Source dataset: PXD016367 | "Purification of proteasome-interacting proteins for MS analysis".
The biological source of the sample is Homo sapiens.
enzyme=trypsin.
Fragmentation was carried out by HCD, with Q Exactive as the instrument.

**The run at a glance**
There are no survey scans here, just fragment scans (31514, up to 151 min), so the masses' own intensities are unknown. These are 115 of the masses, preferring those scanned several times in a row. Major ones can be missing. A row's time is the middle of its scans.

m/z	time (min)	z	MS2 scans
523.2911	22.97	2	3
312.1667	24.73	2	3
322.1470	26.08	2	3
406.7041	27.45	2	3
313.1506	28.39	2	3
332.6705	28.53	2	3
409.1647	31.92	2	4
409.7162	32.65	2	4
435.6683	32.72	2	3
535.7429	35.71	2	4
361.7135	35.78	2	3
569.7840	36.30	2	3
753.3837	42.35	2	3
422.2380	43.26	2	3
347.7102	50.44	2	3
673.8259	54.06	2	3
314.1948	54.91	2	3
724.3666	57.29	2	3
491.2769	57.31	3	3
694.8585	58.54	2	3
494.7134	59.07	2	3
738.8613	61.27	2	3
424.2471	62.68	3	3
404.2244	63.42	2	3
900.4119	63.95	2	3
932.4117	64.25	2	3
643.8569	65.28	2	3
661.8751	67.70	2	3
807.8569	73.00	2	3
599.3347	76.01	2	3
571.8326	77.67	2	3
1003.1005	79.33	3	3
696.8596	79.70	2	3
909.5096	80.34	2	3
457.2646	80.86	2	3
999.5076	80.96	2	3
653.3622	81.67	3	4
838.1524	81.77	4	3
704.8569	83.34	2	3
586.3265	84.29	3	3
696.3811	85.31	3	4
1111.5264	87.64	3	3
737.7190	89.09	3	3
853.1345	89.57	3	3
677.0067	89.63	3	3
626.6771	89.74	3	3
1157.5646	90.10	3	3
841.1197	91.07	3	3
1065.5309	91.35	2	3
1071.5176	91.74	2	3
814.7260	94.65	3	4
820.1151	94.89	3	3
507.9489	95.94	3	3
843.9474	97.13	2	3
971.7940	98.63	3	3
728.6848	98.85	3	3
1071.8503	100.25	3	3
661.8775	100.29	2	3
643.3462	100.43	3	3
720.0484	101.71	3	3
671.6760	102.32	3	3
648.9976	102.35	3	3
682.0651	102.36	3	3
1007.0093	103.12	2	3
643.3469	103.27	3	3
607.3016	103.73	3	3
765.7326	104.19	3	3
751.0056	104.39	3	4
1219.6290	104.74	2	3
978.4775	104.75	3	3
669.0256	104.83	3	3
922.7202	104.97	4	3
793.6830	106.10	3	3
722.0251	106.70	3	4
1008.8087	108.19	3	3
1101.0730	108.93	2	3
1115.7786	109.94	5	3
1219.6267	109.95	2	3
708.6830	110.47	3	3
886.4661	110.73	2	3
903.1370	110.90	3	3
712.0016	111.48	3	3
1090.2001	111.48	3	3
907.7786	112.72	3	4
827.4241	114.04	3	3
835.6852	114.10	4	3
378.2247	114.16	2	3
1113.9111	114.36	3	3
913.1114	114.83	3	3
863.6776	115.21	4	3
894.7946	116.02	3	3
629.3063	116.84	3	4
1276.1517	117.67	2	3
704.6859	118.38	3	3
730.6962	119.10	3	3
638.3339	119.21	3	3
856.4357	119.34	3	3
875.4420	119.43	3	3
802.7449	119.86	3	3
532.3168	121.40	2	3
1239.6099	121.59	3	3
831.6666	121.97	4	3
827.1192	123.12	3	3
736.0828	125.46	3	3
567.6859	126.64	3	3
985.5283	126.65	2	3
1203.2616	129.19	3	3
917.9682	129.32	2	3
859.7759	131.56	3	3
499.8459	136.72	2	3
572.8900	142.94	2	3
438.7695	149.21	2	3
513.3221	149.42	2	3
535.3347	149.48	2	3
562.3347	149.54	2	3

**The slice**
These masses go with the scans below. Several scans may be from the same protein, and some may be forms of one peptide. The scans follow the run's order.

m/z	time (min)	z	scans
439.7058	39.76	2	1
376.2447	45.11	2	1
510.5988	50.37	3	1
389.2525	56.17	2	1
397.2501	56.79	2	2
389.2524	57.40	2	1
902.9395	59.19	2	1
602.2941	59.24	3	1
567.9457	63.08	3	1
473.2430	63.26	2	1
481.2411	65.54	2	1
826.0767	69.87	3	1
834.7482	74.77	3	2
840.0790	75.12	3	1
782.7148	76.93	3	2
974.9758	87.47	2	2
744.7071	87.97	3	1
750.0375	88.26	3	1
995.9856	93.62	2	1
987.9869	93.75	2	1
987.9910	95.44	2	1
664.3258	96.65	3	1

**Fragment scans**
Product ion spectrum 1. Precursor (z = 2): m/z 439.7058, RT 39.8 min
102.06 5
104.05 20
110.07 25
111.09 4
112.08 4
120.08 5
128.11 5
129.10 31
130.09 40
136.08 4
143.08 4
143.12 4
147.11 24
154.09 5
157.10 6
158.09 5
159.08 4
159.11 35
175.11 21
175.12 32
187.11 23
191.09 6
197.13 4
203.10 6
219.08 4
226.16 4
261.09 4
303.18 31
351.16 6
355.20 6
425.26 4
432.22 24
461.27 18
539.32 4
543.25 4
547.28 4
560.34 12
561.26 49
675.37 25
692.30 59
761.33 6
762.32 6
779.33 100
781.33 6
Putative peptide: VSMEEQR
Reliability: almost certain
From: 26S proteasome non-ATPase regulatory subunit 4 (PSMD4, P55036)
Assignments: 102.06 imm E; 104.05 imm M; 158.09 y_1-NH3; 159.11 a_2; 175.12 y_1; 187.11 b_2; 191.09 internal SM-CO; 219.08 internal SM; 261.09 internal ME; 303.18 y_2; 432.22 y_3; 543.25 y_4-H2O; 561.26 y_4; 692.30 y_5; 761.33 y_6-H2O; 762.32 y_6-NH3; 779.33 y_6

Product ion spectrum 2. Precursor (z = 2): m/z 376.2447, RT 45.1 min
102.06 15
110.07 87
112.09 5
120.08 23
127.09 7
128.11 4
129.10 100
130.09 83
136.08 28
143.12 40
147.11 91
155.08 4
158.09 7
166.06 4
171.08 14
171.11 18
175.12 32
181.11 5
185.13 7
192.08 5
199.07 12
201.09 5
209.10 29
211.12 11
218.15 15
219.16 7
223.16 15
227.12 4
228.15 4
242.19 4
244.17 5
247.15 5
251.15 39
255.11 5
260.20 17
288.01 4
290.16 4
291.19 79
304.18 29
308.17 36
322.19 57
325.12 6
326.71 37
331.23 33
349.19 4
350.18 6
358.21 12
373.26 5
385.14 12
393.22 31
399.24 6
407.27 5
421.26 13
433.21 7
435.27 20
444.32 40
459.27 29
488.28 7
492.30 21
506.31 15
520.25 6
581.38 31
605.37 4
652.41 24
Putative peptide: VAHLALK
Reliability: almost certain
From: 26S proteasome non-ATPase regulatory subunit 4 (PSMD4, P55036) (or a close relative)
Assignments: 110.07 imm H; 129.10 y_1-H2O; 130.09 y_1-NH3; 143.12 a_2; 147.11 y_1; 171.11 b_2; 181.11 internal AH-CO; 185.13 internal LA; 209.10 internal AH; 223.16 internal HL-CO; 242.19 y_2-H2O; 251.15 internal HL; 260.20 y_2; 290.16 b_3-H2O; 291.19 y_5++; 308.17 b_3; 322.19 internal AHL; 326.71 y_6++; 331.23 y_3; 393.22 internal AHLA; 421.26 b_4; 435.27 internal HLAL; 444.32 y_4; 492.30 b_5; 581.38 y_5; 605.37 b_6; 652.41 y_6

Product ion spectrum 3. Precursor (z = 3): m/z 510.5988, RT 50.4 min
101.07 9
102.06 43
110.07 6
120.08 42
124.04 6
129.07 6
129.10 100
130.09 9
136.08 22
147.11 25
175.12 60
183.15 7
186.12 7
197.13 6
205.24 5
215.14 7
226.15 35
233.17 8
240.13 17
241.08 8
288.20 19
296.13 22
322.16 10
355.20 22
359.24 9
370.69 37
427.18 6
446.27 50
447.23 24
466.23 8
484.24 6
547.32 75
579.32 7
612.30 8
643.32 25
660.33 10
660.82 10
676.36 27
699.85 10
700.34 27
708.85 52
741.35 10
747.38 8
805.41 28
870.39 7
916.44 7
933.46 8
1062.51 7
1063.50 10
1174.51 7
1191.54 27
Putative peptide: IPKEEQEETSAIR
Reliability: almost certain
From: Protein transport protein Sec24D (SEC24D, O94855)
Assignments: 101.07 imm Q; 102.06 imm E; 175.12 y_1; 183.15 a_2; 226.15 internal PK; 288.20 y_2; 355.20 internal PKE; 359.24 y_3; 446.27 y_4; 484.24 internal PKEE; 547.32 y_5; 579.32 b_5-H2O; 612.30 internal PKEEQ; 660.33 y_11++; 660.82 y_11++ 13C; 676.36 y_6; 699.85 y_12-H2O++; 700.34 y_12-NH3++; 708.85 y_12++; 805.41 y_7; 916.44 y_8-NH3; 933.46 y_8; 1062.51 y_9; 1174.51 y_10-NH3; 1191.54 y_10

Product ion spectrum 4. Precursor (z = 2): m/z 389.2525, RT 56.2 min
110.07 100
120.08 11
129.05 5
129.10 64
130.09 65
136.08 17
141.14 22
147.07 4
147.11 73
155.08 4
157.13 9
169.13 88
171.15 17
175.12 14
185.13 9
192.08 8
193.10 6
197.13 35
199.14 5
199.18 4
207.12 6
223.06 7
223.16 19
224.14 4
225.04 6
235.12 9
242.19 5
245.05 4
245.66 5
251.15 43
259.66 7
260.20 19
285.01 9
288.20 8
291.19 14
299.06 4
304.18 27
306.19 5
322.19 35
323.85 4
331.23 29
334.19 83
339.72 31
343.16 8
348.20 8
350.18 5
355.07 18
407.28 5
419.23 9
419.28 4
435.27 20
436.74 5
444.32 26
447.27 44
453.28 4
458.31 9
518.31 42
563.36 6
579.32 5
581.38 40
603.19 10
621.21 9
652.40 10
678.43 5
Putative peptide: unidentified

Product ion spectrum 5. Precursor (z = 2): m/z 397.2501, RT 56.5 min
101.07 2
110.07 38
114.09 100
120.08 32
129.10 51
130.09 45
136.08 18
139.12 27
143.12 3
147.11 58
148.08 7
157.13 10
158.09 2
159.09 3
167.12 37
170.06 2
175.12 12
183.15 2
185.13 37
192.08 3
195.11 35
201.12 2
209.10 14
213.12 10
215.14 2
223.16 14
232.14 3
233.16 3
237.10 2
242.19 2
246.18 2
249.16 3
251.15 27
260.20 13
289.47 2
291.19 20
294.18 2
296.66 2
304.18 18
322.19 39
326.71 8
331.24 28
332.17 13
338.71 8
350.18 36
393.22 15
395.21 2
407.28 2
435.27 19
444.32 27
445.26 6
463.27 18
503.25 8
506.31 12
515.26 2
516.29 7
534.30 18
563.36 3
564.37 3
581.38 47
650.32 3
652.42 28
Compared with scan 2, this peptide measures about 42.01 Da heavier. The peaks in common include scan 2's y_1, y_2, y_3, y_4, y_5, y_5++, y_6 and y_6++. Moved by the same mass: that scan's b_2 to 213.12, b_3 to 350.18, b_4 to 463.27, b_5 to 534.30.
Putative peptide: [Acetyl]-VAHLALK
Reliability: more likely than not
From: 26S proteasome non-ATPase regulatory subunit 4 (PSMD4, P55036) (or a close relative), if the peptide is right
Assignments: 110.07 imm H; 114.09 a_1; 129.10 y_1-H2O; 130.09 y_1-NH3; 147.11 y_1; 185.13 a_2; 195.11 b_2-H2O; 209.10 internal AH; 213.12 b_2; 223.16 internal HL-CO; 232.14 b_4++; 242.19 y_2-H2O; 251.15 internal HL; 260.20 y_2; 291.19 y_5++; 322.19 a_3; 326.71 y_6++; 331.24 y_3; 332.17 b_3-H2O; 350.18 b_3; 393.22 internal AHLA; 435.27 a_4; 444.32 y_4; 445.26 b_4-H2O; 463.27 b_4; 506.31 a_5; 516.29 b_5-H2O; 534.30 b_5; 581.38 y_5; 652.42 y_6

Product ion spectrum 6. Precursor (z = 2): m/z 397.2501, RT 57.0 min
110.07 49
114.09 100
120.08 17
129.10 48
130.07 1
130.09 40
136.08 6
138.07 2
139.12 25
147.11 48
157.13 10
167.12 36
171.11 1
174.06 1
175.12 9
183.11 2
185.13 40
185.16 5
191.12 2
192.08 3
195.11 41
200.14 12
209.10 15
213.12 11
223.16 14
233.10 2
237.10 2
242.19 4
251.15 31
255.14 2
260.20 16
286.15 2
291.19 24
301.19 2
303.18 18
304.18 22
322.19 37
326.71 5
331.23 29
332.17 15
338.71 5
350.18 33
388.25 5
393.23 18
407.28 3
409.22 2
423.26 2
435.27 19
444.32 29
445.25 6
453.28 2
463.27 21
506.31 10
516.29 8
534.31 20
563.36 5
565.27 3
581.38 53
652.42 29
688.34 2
Against scan 2, this peptide measures about 42.01 Da heavier. The peaks in common include scan 2's y_1, y_2, y_3, y_4, y_5, y_5++, y_6 and y_6++. Moved by the same mass: that scan's b_2 to 213.12, b_3 to 350.18, b_4 to 463.27, b_5 to 534.31.
Putative peptide: [Acetyl]-VAHLALK
Reliability: more likely than not
From: 26S proteasome non-ATPase regulatory subunit 4 (PSMD4, P55036) (or a close relative), if the peptide is right
Assignments: 110.07 imm H; 114.09 a_1; 129.10 y_1-H2O; 130.09 y_1-NH3; 147.11 y_1; 185.13 a_2; 195.11 b_2-H2O; 209.10 internal AH; 213.12 b_2; 223.16 internal HL-CO; 242.19 y_2-H2O; 251.15 internal HL; 260.20 y_2; 291.19 y_5++; 322.19 a_3; 326.71 y_6++; 331.23 y_3; 332.17 b_3-H2O; 350.18 b_3; 388.25 prec-H2O++; 393.23 internal AHLA; 435.27 a_4; 444.32 y_4; 445.25 b_4-H2O; 463.27 b_4; 506.31 a_5; 516.29 b_5-H2O; 534.31 b_5; 581.38 y_5; 652.42 y_6

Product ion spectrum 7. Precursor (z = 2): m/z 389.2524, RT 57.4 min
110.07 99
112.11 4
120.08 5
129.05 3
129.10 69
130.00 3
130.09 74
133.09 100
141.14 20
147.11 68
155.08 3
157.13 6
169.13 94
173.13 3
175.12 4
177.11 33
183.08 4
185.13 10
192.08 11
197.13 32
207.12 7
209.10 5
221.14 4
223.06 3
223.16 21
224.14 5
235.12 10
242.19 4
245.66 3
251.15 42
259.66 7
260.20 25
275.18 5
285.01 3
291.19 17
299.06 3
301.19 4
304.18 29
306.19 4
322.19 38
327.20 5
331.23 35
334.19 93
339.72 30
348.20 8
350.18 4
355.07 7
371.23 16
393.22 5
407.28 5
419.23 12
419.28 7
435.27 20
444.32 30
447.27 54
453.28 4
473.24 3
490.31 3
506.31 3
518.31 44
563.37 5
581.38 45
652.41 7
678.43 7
Relative to scan 2, this peptide measures about 26.02 Da heavier. The peaks in common include that scan's y_1, y_2, y_3, y_4, y_5, y_5++ and y_6. Moved by the same mass: scan 2's b_2 to 197.13, b_3 to 334.19, b_4 to 447.27, b_5 to 518.31.
Putative peptide: [Delta:H(2)C(2)]-VAHLALK
Reliability: more likely than not
From: 26S proteasome non-ATPase regulatory subunit 4 (PSMD4, P55036) (or a close relative), if the peptide is right
Assignments: 110.07 imm H; 129.10 y_1-H2O; 130.09 y_1-NH3; 147.11 y_1; 157.13 internal LA-CO; 169.13 a_2; 185.13 internal LA; 197.13 b_2; 209.10 internal AH; 223.16 internal HL-CO; 224.14 b_4++; 242.19 y_2-H2O; 251.15 internal HL; 259.66 b_5++; 260.20 y_2; 291.19 y_5++; 306.19 a_3; 322.19 internal AHL; 331.23 y_3; 334.19 b_3; 393.22 internal AHLA; 435.27 internal HLAL; 444.32 y_4; 447.27 b_4; 490.31 a_5; 518.31 b_5; 581.38 y_5; 652.41 y_6

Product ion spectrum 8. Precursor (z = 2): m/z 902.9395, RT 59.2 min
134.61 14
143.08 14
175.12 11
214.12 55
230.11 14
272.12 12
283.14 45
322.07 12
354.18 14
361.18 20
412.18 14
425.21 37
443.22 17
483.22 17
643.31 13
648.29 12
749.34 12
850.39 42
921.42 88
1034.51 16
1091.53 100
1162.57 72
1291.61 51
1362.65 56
Putative peptide: AAAASAAEAGIATTGTEGER
Reliability: almost certain
From: a variant or close relative of 26S proteasome non-ATPase regulatory subunit 4 (PSMD4, P55036)
Assignments: 143.08 b_2; 175.12 y_1; 214.12 b_3; 230.11 internal AAS; 272.12 internal AAE; 354.18 b_5-H2O; 361.18 y_3; 425.21 b_6-H2O; 443.22 b_6; 643.31 b_8; 648.29 y_6; 749.34 y_7; 850.39 y_8; 921.42 y_9; 1034.51 y_10; 1091.53 y_11; 1162.57 y_12; 1291.61 y_13; 1362.65 y_14

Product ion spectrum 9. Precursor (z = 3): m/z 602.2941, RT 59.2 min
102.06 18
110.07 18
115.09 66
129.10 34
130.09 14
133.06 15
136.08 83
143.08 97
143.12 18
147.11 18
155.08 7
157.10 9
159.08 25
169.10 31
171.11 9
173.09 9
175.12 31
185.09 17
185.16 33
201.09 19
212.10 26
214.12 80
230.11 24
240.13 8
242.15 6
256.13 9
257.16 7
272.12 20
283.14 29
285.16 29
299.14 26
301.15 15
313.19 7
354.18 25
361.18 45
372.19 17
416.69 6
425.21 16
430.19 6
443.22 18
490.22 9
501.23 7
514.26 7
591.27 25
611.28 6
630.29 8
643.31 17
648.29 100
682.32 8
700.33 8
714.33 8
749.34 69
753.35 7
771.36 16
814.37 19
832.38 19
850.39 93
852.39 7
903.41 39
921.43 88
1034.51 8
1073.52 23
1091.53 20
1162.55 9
Same neutral mass as scan 8, in a different charge state and at about the same time. Recurring here: scan 8's y_3, y_6, y_7, y_8, y_9, y_10, y_11 and y_12.
Putative peptide: AAAASAAEAGIATTGTEGER
Reliability: almost certain
From: a variant or close relative of 26S proteasome non-ATPase regulatory subunit 4 (PSMD4, P55036)
Assignments: 102.06 imm E; 115.09 a_2; 143.08 b_2; 143.12 internal GI-CO; 155.08 internal AT-H2O; 159.08 internal AS; 171.11 internal GI; 173.09 internal AT; 175.12 y_1; 201.09 internal AE; 212.10 internal AAS-H2O; 214.12 b_3; 230.11 internal AAS; 242.15 internal AGI; 257.16 a_4; 272.12 internal AAE; 285.16 b_4; 301.15 internal AAAS; 313.19 internal AGIA; 354.18 b_5-H2O; 361.18 y_3; 372.19 b_5; 416.69 y_8-H2O++; 425.21 b_6-H2O; 443.22 b_6; 490.22 y_4; 514.26 b_7; 591.27 y_5; 630.29 y_6-H2O; 643.31 b_8; 648.29 y_6; 714.33 b_9; 749.34 y_7; 753.35 b_10-H2O; 771.36 b_10; 832.38 y_8-H2O; 850.39 y_8; 903.41 y_9-H2O; 921.43 y_9; 1034.51 y_10; 1073.52 y_11-H2O; 1091.53 y_11; 1162.55 y_12

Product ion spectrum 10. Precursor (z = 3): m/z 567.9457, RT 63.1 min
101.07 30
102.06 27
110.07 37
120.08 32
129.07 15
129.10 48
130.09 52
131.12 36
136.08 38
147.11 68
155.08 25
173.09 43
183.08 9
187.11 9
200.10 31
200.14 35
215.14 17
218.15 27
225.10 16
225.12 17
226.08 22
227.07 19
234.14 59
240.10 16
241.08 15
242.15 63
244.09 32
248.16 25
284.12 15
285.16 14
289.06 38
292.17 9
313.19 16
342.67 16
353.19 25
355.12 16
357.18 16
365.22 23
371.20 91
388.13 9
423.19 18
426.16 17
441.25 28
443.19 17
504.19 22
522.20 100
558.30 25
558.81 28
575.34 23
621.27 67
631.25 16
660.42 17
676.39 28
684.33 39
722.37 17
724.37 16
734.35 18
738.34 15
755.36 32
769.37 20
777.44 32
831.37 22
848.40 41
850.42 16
Putative peptide: LQAQQDAVNIVC[Trioxidation]HSK
Reliability: highly likely
From: 26S proteasome non-ATPase regulatory subunit 4 (PSMD4, P55036)
Assignments: 101.07 imm Q; 110.07 imm H; 129.10 y_1-H2O; 130.09 y_1-NH3; 147.11 y_1; 200.10 internal QA; 225.10 internal HS; 225.12 b_2-NH3; 234.14 y_2; 242.15 b_2; 244.09 internal QD; 285.16 internal AVN; 289.06 internal C[Trioxidation]H; 313.19 b_3; 353.19 y_3-H2O; 371.20 y_3; 388.13 internal VC[Trioxidation]H; 443.19 internal AQQD; 504.19 y_4-H2O; 522.20 y_4; 621.27 y_5; 684.33 b_6; 734.35 y_6; 738.34 b_7-NH3; 755.36 b_7; 831.37 y_7-NH3; 848.40 y_7

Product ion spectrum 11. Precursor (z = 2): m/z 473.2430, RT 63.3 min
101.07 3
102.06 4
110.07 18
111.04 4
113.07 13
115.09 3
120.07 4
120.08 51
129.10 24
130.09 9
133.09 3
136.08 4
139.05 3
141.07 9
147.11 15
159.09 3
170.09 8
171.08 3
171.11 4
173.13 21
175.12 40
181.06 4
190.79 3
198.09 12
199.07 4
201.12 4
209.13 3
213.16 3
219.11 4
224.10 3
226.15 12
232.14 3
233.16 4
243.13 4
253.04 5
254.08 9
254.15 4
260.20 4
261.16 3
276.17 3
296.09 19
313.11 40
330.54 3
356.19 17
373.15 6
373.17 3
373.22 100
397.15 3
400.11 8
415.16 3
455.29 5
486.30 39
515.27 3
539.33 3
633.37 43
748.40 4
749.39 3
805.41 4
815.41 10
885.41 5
Putative peptide: [Delta:H(2)C(2)]-NGDFLPTR
Reliability: highly likely
From: 26S proteasome non-ATPase regulatory subunit 4 (PSMD4, P55036) (or a close relative)
Assignments: 113.07 a_1; 120.08 imm F; 141.07 b_1; 170.09 a_2; 175.12 y_1; 181.06 b_2-NH3; 198.09 b_2; 233.16 internal FL-CO; 261.16 internal FL; 276.17 y_2; 296.09 b_3-NH3; 313.11 b_3; 356.19 y_3-NH3; 373.22 y_3; 486.30 y_4; 633.37 y_5; 748.40 y_6

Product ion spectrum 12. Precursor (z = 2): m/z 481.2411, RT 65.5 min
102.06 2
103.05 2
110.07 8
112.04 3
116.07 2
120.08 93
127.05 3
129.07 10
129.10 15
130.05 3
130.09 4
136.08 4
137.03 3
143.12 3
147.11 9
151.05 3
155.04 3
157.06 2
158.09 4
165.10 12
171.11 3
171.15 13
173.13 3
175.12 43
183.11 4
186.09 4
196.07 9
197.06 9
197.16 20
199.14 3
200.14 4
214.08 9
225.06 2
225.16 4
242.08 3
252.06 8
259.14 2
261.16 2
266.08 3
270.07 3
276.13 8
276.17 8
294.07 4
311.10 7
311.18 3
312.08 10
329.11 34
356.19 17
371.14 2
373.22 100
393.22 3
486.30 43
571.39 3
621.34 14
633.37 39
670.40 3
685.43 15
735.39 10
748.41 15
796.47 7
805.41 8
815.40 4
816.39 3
Relative to scan 11, the neutral mass is about 16.00 Da heavier. The peaks in common include that scan's y_1, y_2, y_3, y_4, y_5 and y_6. Shifted by that mass: scan 11's b_1 to 157.06, b_2 to 214.08, b_3 to 329.11.
Putative peptide: [Acetyl]-NGDFLPTR
Reliability: highly likely
From: 26S proteasome non-ATPase regulatory subunit 4 (PSMD4, P55036) (or a close relative)
Assignments: 120.08 imm F; 129.07 a_1; 157.06 b_1; 158.09 y_1-NH3; 175.12 y_1; 186.09 a_2; 196.07 b_2-H2O; 197.06 b_2-NH3; 214.08 b_2; 259.14 y_2-NH3; 261.16 internal FL; 276.17 y_2; 311.10 b_3-H2O; 312.08 b_3-NH3; 329.11 b_3; 356.19 y_3-NH3; 373.22 y_3; 486.30 y_4; 633.37 y_5; 748.41 y_6

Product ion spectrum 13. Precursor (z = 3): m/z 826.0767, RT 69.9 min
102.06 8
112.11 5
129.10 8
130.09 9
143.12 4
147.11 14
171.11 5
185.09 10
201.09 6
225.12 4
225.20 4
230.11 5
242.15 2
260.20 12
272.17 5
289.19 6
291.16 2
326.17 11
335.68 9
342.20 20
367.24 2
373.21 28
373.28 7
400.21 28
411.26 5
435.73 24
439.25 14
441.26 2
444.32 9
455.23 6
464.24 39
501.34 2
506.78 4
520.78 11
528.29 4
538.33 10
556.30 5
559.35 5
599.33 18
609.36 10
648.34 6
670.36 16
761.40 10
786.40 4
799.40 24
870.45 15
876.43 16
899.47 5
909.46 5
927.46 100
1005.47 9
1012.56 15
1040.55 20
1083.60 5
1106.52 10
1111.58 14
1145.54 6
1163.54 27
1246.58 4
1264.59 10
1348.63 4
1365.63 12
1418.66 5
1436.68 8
Putative peptide: RAAAASAAEAGIATTGTEDSDDALLK
Reliability: almost certain
From: 26S proteasome non-ATPase regulatory subunit 4 (PSMD4, P55036)
Assignments: 102.06 imm E; 129.10 y_1-H2O; 130.09 y_1-NH3; 143.12 internal GI-CO; 147.11 y_1; 171.11 internal GI; 201.09 internal AE; 230.11 internal AAS; 242.15 internal AGI; 260.20 y_2; 291.16 b_7-H2O++; 335.68 b_8++; 373.28 y_3; 400.21 b_9++; 435.73 b_10++; 441.26 b_5; 444.32 y_4; 455.23 b_11-H2O++; 464.24 b_11++; 520.78 b_12++; 528.29 b_6; 556.30 b_13++; 559.35 y_5; 599.33 b_7; 648.34 b_15-H2O++; 670.36 b_8; 761.40 y_7; 799.40 b_9; 870.45 b_10; 876.43 y_8; 899.47 a_11; 909.46 b_11-H2O; 927.46 b_11; 1005.47 y_9; 1012.56 a_12; 1040.55 b_12; 1083.60 a_13; 1106.52 y_10; 1111.58 b_13; 1145.54 y_11-H2O; 1163.54 y_11; 1246.58 y_12-H2O; 1264.59 y_12; 1365.63 y_13; 1418.66 y_14-H2O; 1436.68 y_14

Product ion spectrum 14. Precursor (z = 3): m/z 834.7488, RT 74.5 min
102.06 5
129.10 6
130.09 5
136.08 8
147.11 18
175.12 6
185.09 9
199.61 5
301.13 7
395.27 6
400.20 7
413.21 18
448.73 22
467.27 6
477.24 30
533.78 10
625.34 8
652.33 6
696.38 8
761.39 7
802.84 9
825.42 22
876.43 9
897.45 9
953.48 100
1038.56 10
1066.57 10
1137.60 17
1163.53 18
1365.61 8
Putative peptide: [Delta:H(2)C(2)]-RAAAASAAEAGIATTGTEDSDDALLK
Reliability: about even
From: 26S proteasome non-ATPase regulatory subunit 4 (PSMD4, P55036), if the peptide is right
Assignments: 102.06 imm E; 129.10 y_1-H2O; 130.09 y_1-NH3; 147.11 y_1; 413.21 b_9++; 448.73 b_10++; 467.27 b_5; 477.24 b_11++; 533.78 b_12++; 625.34 b_7; 696.38 b_8; 761.39 y_7; 825.42 b_9; 876.43 y_8; 953.48 b_11; 1038.56 a_12; 1066.57 b_12; 1137.60 b_13; 1163.53 y_11

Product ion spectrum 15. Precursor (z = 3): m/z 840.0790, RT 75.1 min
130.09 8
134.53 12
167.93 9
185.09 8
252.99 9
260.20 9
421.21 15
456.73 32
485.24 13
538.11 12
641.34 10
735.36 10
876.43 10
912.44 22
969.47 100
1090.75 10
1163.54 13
Putative peptide: [Acetyl]-RAAAASAAEAGIATTGTEDSDDALLK
Reliability: about even
From: 26S proteasome non-ATPase regulatory subunit 4 (PSMD4, P55036), if the peptide is right
Assignments: 130.09 y_1-NH3; 260.20 y_2; 421.21 b_9++; 456.73 b_10++; 485.24 b_11++; 641.34 b_7; 876.43 y_8; 969.47 b_11; 1163.54 y_11

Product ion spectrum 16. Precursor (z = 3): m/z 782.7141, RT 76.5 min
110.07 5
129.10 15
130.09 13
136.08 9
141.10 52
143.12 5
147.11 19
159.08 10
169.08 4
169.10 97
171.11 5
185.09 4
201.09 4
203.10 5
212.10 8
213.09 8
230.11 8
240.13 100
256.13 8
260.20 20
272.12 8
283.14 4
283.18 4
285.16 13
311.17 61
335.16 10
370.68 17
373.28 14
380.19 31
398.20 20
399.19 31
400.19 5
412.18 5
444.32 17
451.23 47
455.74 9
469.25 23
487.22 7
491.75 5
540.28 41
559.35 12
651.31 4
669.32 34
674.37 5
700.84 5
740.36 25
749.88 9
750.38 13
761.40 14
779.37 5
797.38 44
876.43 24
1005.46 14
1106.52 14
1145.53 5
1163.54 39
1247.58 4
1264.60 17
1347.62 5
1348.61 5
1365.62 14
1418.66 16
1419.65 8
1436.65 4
Against scan 13, the neutral mass is about 130.09 Da lighter. Recurring here: scan 13's y_5, y_7, y_8, y_9, y_10, y_11, y_12 and y_13. Moved by the same mass: scan 13's b_5 to 311.17 (b_4 here), b_6 to 398.20 (b_5 here), b_8 to 540.28 (b_7 here), b_9 to 669.32 (b_8 here), b_10 to 740.36 (b_9 here).
Putative peptide: [Delta:H(2)C(2)]-AAAASAAEAGIATTGTEDSDDALLK
Reliability: highly likely
From: 26S proteasome non-ATPase regulatory subunit 4 (PSMD4, P55036) (or a close relative)
Assignments: 129.10 y_1-H2O; 130.09 y_1-NH3; 141.10 a_2; 143.12 internal GI-CO; 147.11 y_1; 159.08 internal AS; 169.10 b_2; 171.11 internal GI; 185.09 internal TT-H2O; 201.09 internal AE; 203.10 internal TT; 212.10 internal AAS-H2O; 230.11 internal AAS; 240.13 b_3; 260.20 y_2; 272.12 internal AAE; 283.18 a_4; 311.17 b_4; 373.28 y_3; 380.19 b_5-H2O; 398.20 b_5; 444.32 y_4; 451.23 b_6-H2O; 540.28 b_7; 559.35 y_5; 651.31 b_8-H2O; 669.32 b_8; 674.37 y_6; 740.36 b_9; 761.40 y_7; 779.37 b_10-H2O; 797.38 b_10; 876.43 y_8; 1005.46 y_9; 1106.52 y_10; 1145.53 y_11-H2O; 1163.54 y_11; 1264.60 y_12; 1347.62 y_13-H2O; 1348.61 y_13-NH3; 1365.62 y_13; 1418.66 y_14-H2O; 1419.65 y_14-NH3

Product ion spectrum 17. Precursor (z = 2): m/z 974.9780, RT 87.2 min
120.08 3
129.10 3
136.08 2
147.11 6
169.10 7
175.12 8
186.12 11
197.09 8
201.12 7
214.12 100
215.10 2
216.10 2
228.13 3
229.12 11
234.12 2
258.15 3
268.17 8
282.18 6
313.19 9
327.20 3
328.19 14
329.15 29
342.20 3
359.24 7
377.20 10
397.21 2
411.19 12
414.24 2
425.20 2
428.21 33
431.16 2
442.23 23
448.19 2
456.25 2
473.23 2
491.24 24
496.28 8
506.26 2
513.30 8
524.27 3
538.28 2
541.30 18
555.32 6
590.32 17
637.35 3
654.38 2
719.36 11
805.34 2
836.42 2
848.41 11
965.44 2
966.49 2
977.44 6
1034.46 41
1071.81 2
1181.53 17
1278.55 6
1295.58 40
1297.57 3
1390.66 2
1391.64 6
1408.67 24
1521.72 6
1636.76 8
Putative peptide: VNVDIINFGEEEVNTEK
Reliability: almost certain
From: 26S proteasome non-ATPase regulatory subunit 4 (PSMD4, P55036) (or a close relative)
Assignments: 120.08 imm F; 129.10 y_1-H2O; 147.11 y_1; 186.12 a_2; 197.09 b_2-NH3; 201.12 internal DI-CO; 214.12 b_2; 215.10 internal VD; 216.10 internal NT; 228.13 internal IN; 229.12 internal DI; 258.15 y_2-H2O; 313.19 b_3; 328.19 internal VDI; 329.15 internal NVD; 342.20 internal DII; 377.20 y_3; 411.19 b_4-NH3; 428.21 b_4; 442.23 internal NVDI; 448.19 internal NFGE; 456.25 internal DIIN; 473.23 y_4-H2O; 491.24 y_4; 513.30 a_5; 524.27 b_5-NH3; 541.30 b_5; 590.32 y_5; 637.35 b_6-NH3; 654.38 b_6; 719.36 y_6; 848.41 y_7; 977.44 y_8; 1034.46 y_9; 1181.53 y_10; 1278.55 y_11-NH3; 1295.58 y_11; 1390.66 y_12-H2O; 1391.64 y_12-NH3; 1408.67 y_12; 1636.76 y_14

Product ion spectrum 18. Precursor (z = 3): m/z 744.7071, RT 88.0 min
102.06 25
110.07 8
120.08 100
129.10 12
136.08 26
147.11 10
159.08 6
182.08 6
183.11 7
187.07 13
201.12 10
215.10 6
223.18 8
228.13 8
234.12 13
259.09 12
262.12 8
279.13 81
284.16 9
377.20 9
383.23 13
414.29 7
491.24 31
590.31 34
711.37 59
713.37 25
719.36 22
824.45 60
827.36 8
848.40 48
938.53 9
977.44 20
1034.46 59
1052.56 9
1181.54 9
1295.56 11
Against scan 17, this peptide measures about 283.16 Da heavier. Recurring here: that scan's y_4, y_5, y_6, y_7, y_8, y_9, y_10 and y_11. Moved by the same mass: scan 17's b_4 to 711.37 (b_6 here), b_5 to 824.45 (b_7 here).
Putative peptide: [Delta:H(2)C(2)]-EKVNVDIINFGEEEVNTEK
Reliability: highly likely
From: 26S proteasome non-ATPase regulatory subunit 4 (PSMD4, P55036) (or a close relative)
Assignments: 102.06 imm E; 120.08 imm F; 129.10 y_1-H2O; 147.11 y_1; 159.08 internal GE-CO; 183.11 b_3-H2O++; 187.07 internal GE; 215.10 internal VD; 228.13 internal IN; 234.12 internal NF-CO; 259.09 internal EE; 262.12 internal NF; 284.16 b_2; 377.20 y_3; 383.23 b_3; 491.24 y_4; 590.31 y_5; 711.37 b_6; 719.36 y_6; 824.45 b_7; 848.40 y_7; 977.44 y_8; 1034.46 y_9; 1181.54 y_10; 1295.56 y_11

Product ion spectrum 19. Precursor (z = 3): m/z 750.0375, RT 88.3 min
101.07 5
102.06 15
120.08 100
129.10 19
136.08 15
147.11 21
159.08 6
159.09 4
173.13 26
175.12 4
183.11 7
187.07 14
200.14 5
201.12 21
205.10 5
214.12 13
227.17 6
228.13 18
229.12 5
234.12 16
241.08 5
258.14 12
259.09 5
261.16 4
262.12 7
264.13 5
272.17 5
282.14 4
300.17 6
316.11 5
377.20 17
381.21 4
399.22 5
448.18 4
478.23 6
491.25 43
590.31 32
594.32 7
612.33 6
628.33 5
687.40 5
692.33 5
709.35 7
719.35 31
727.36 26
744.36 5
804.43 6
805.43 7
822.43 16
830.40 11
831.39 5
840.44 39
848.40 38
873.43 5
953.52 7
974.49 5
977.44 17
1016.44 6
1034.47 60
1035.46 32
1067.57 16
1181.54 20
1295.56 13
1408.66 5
Compared with scan 18, the neutral mass is about 15.99 Da heavier. Shared peaks include that scan's y_4, y_5, y_6, y_7, y_8, y_9, y_10 and y_11. Shifted by that mass: that scan's b_3 to 399.22, b_6 to 727.36, b_7 to 840.44.
Putative peptide: [Acetyl]-EKVNVDIINFGEEEVNTEK
Reliability: more likely than not
From: 26S proteasome non-ATPase regulatory subunit 4 (PSMD4, P55036) (or a close relative), if the peptide is right
Assignments: 102.06 imm E; 120.08 imm F; 129.10 y_1-H2O; 147.11 y_1; 159.08 internal GE-CO; 187.07 internal GE; 200.14 internal IN-CO; 201.12 internal DI-CO; 205.10 internal FG; 214.12 internal VN; 227.17 internal II; 228.13 internal IN; 229.12 internal DI; 234.12 internal NF-CO; 241.08 internal EE-H2O; 258.14 y_2-H2O; 259.09 internal EE; 262.12 internal NF; 282.14 b_2-H2O; 316.11 internal GEE; 377.20 y_3; 381.21 b_3-H2O; 399.22 b_3; 448.18 internal NFGE; 491.25 y_4; 590.31 y_5; 594.32 b_5-H2O; 612.33 b_5; 692.33 b_12-NH3++; 709.35 b_6-H2O; 719.35 y_6; 727.36 b_6; 744.36 prec-NH3+++; 822.43 b_7-H2O; 830.40 y_7-H2O; 831.39 y_7-NH3; 840.44 b_7; 848.40 y_7; 953.52 b_8; 977.44 y_8; 1016.44 y_9-H2O; 1034.47 y_9; 1067.57 b_9; 1181.54 y_10; 1295.56 y_11; 1408.66 y_12

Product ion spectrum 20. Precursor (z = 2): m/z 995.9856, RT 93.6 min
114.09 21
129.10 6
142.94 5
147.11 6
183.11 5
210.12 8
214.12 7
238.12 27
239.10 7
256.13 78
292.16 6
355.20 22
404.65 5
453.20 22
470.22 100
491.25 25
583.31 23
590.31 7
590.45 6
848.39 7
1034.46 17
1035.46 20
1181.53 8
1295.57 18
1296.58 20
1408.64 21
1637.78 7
Against scan 17, the neutral mass is about 42.02 Da heavier. Shared peaks include scan 17's y_1, y_4, y_5, y_7, y_9, y_10, y_11 and y_12. Moved by the same mass: scan 17's b_2 to 256.13, b_3 to 355.20, b_4 to 470.22, b_5 to 583.31.
Putative peptide: [Acetyl]-VNVDIINFGEEEVNTEK
Reliability: highly likely
From: 26S proteasome non-ATPase regulatory subunit 4 (PSMD4, P55036) (or a close relative)
Assignments: 114.09 a_1; 129.10 y_1-H2O; 147.11 y_1; 214.12 internal NV; 238.12 b_2-H2O; 239.10 b_2-NH3; 256.13 b_2; 355.20 b_3; 453.20 b_4-NH3; 470.22 b_4; 491.25 y_4; 583.31 b_5; 590.31 y_5; 848.39 y_7; 1034.46 y_9; 1035.46 y_9 13C; 1181.53 y_10; 1295.57 y_11; 1296.58 y_11 13C; 1408.64 y_12

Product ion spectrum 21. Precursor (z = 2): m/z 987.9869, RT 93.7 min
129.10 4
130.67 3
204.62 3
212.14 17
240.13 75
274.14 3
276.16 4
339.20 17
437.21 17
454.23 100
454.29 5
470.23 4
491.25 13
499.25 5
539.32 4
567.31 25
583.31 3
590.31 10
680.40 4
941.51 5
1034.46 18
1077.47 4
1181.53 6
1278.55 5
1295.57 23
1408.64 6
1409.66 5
Against scan 17, the neutral mass is about 26.02 Da heavier. Recurring here: that scan's y_4, y_5, y_9, y_10 and y_11. Moved by the same mass: that scan's b_2 to 240.13, b_3 to 339.20, b_4 to 454.23, b_5 to 567.31, b_6 to 680.40.
Putative peptide: [Delta:H(2)C(2)]-VNVDIINFGEEEVNTEK
Reliability: highly likely
From: 26S proteasome non-ATPase regulatory subunit 4 (PSMD4, P55036) (or a close relative)
Assignments: 129.10 y_1-H2O; 212.14 a_2; 240.13 b_2; 276.16 y_2; 339.20 b_3; 437.21 b_4-NH3; 454.23 b_4; 491.25 y_4; 539.32 a_5; 567.31 b_5; 590.31 y_5; 680.40 b_6; 941.51 b_8; 1034.46 y_9; 1181.53 y_10; 1278.55 y_11-NH3; 1295.57 y_11

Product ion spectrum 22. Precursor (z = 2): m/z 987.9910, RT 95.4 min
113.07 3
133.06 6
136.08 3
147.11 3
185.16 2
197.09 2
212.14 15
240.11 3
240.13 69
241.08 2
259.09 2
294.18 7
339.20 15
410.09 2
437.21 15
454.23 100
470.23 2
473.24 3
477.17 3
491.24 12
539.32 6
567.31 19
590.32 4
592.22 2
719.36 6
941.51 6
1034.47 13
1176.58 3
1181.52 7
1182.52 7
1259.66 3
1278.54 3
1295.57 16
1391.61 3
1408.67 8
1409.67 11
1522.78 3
Same precursor as scan 21, but 2 min later. The peaks in common include that scan's b_4, b_5, b_8, y_4, y_5, y_9, y_10 and y_11.
Putative peptide: [Delta:H(2)C(2)]-VNVDIINFGEEEVNTEK
Reliability: highly likely
From: 26S proteasome non-ATPase regulatory subunit 4 (PSMD4, P55036) (or a close relative)
Assignments: 147.11 y_1; 212.14 a_2; 240.13 b_2; 241.08 internal EE-H2O; 259.09 internal EE; 339.20 b_3; 437.21 b_4-NH3; 454.23 b_4; 473.24 y_4-H2O; 491.24 y_4; 539.32 a_5; 567.31 b_5; 590.32 y_5; 719.36 y_6; 941.51 b_8; 1034.47 y_9; 1181.52 y_10; 1182.52 y_10 13C; 1278.54 y_11-NH3; 1295.57 y_11; 1408.67 y_12; 1409.67 y_12 13C

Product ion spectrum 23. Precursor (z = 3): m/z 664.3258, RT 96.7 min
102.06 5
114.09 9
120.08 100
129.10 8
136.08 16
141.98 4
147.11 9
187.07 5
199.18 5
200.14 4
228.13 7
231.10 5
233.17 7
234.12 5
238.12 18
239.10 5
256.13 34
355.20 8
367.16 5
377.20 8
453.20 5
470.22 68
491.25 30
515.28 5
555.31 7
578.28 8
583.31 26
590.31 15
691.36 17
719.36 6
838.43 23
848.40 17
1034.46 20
The same neutral mass as scan 20, at another charge, but 3 min later. Recurring here: scan 20's b_3, b_4, b_5, y_1, y_4, y_5, y_7 and y_9.
Putative peptide: [Acetyl]-VNVDIINFGEEEVNTEK
Reliability: highly likely
From: 26S proteasome non-ATPase regulatory subunit 4 (PSMD4, P55036) (or a close relative)
Assignments: 102.06 imm E; 114.09 a_1; 120.08 imm F; 129.10 y_1-H2O; 147.11 y_1; 187.07 internal GE; 228.13 a_2; 231.10 internal TE; 238.12 b_2-H2O; 239.10 b_2-NH3; 256.13 b_2; 355.20 b_3; 377.20 y_3; 453.20 b_4-NH3; 470.22 b_4; 491.25 y_4; 555.31 a_5; 583.31 b_5; 590.31 y_5; 719.36 y_6; 848.40 y_7; 1034.46 y_9

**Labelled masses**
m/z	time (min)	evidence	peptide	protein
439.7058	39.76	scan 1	VSMEEQR	PSMD4
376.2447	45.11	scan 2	VAHLALK	PSMD4 (or a close relative)
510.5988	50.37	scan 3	IPKEEQEETSAIR	SEC24D
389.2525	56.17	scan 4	unknown	-
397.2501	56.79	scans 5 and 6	[Acetyl]-VAHLALK (uncertain)	PSMD4 (or a close relative), if the peptide is right
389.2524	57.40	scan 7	[Delta:H(2)C(2)]-VAHLALK (uncertain)	PSMD4 (or a close relative), if the peptide is right
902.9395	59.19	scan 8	AAAASAAEAGIATTGTEGER	a variant or close relative of PSMD4
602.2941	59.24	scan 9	AAAASAAEAGIATTGTEGER	a variant or close relative of PSMD4
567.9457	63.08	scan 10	LQAQQDAVNIVC[Trioxidation]HSK	PSMD4
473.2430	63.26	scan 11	[Delta:H(2)C(2)]-NGDFLPTR	PSMD4 (or a close relative)
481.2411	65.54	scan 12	[Acetyl]-NGDFLPTR	PSMD4 (or a close relative)
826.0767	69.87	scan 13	RAAAASAAEAGIATTGTEDSDDALLK	PSMD4
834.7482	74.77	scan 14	[Delta:H(2)C(2)]-RAAAASAAEAGIATTGTEDSDDALLK (only a guess)	PSMD4, if the peptide is right
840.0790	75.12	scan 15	[Acetyl]-RAAAASAAEAGIATTGTEDSDDALLK (only a guess)	PSMD4, if the peptide is right
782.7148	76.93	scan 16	[Delta:H(2)C(2)]-AAAASAAEAGIATTGTEDSDDALLK	PSMD4 (or a close relative)
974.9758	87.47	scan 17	VNVDIINFGEEEVNTEK	PSMD4 (or a close relative)
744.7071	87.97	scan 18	[Delta:H(2)C(2)]-EKVNVDIINFGEEEVNTEK	PSMD4 (or a close relative)
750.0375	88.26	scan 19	[Acetyl]-EKVNVDIINFGEEEVNTEK (uncertain)	PSMD4 (or a close relative), if the peptide is right
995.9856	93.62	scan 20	[Acetyl]-VNVDIINFGEEEVNTEK	PSMD4 (or a close relative)
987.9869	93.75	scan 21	[Delta:H(2)C(2)]-VNVDIINFGEEEVNTEK	PSMD4 (or a close relative)
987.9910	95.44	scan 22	[Delta:H(2)C(2)]-VNVDIINFGEEEVNTEK	PSMD4 (or a close relative)
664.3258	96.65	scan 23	[Acetyl]-VNVDIINFGEEEVNTEK	PSMD4 (or a close relative)

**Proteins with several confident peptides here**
- Scans 1, 2, 8, 9, 10, 11, 12, 13, 16, 17, 18, 20, 21, 22 and 23: 9 peptides of 26S proteasome non-ATPase regulatory subunit 4 (PSMD4, P55036) or of its close relatives. Scans 5, 6, 7, 14, 15 and 19 may belong here too.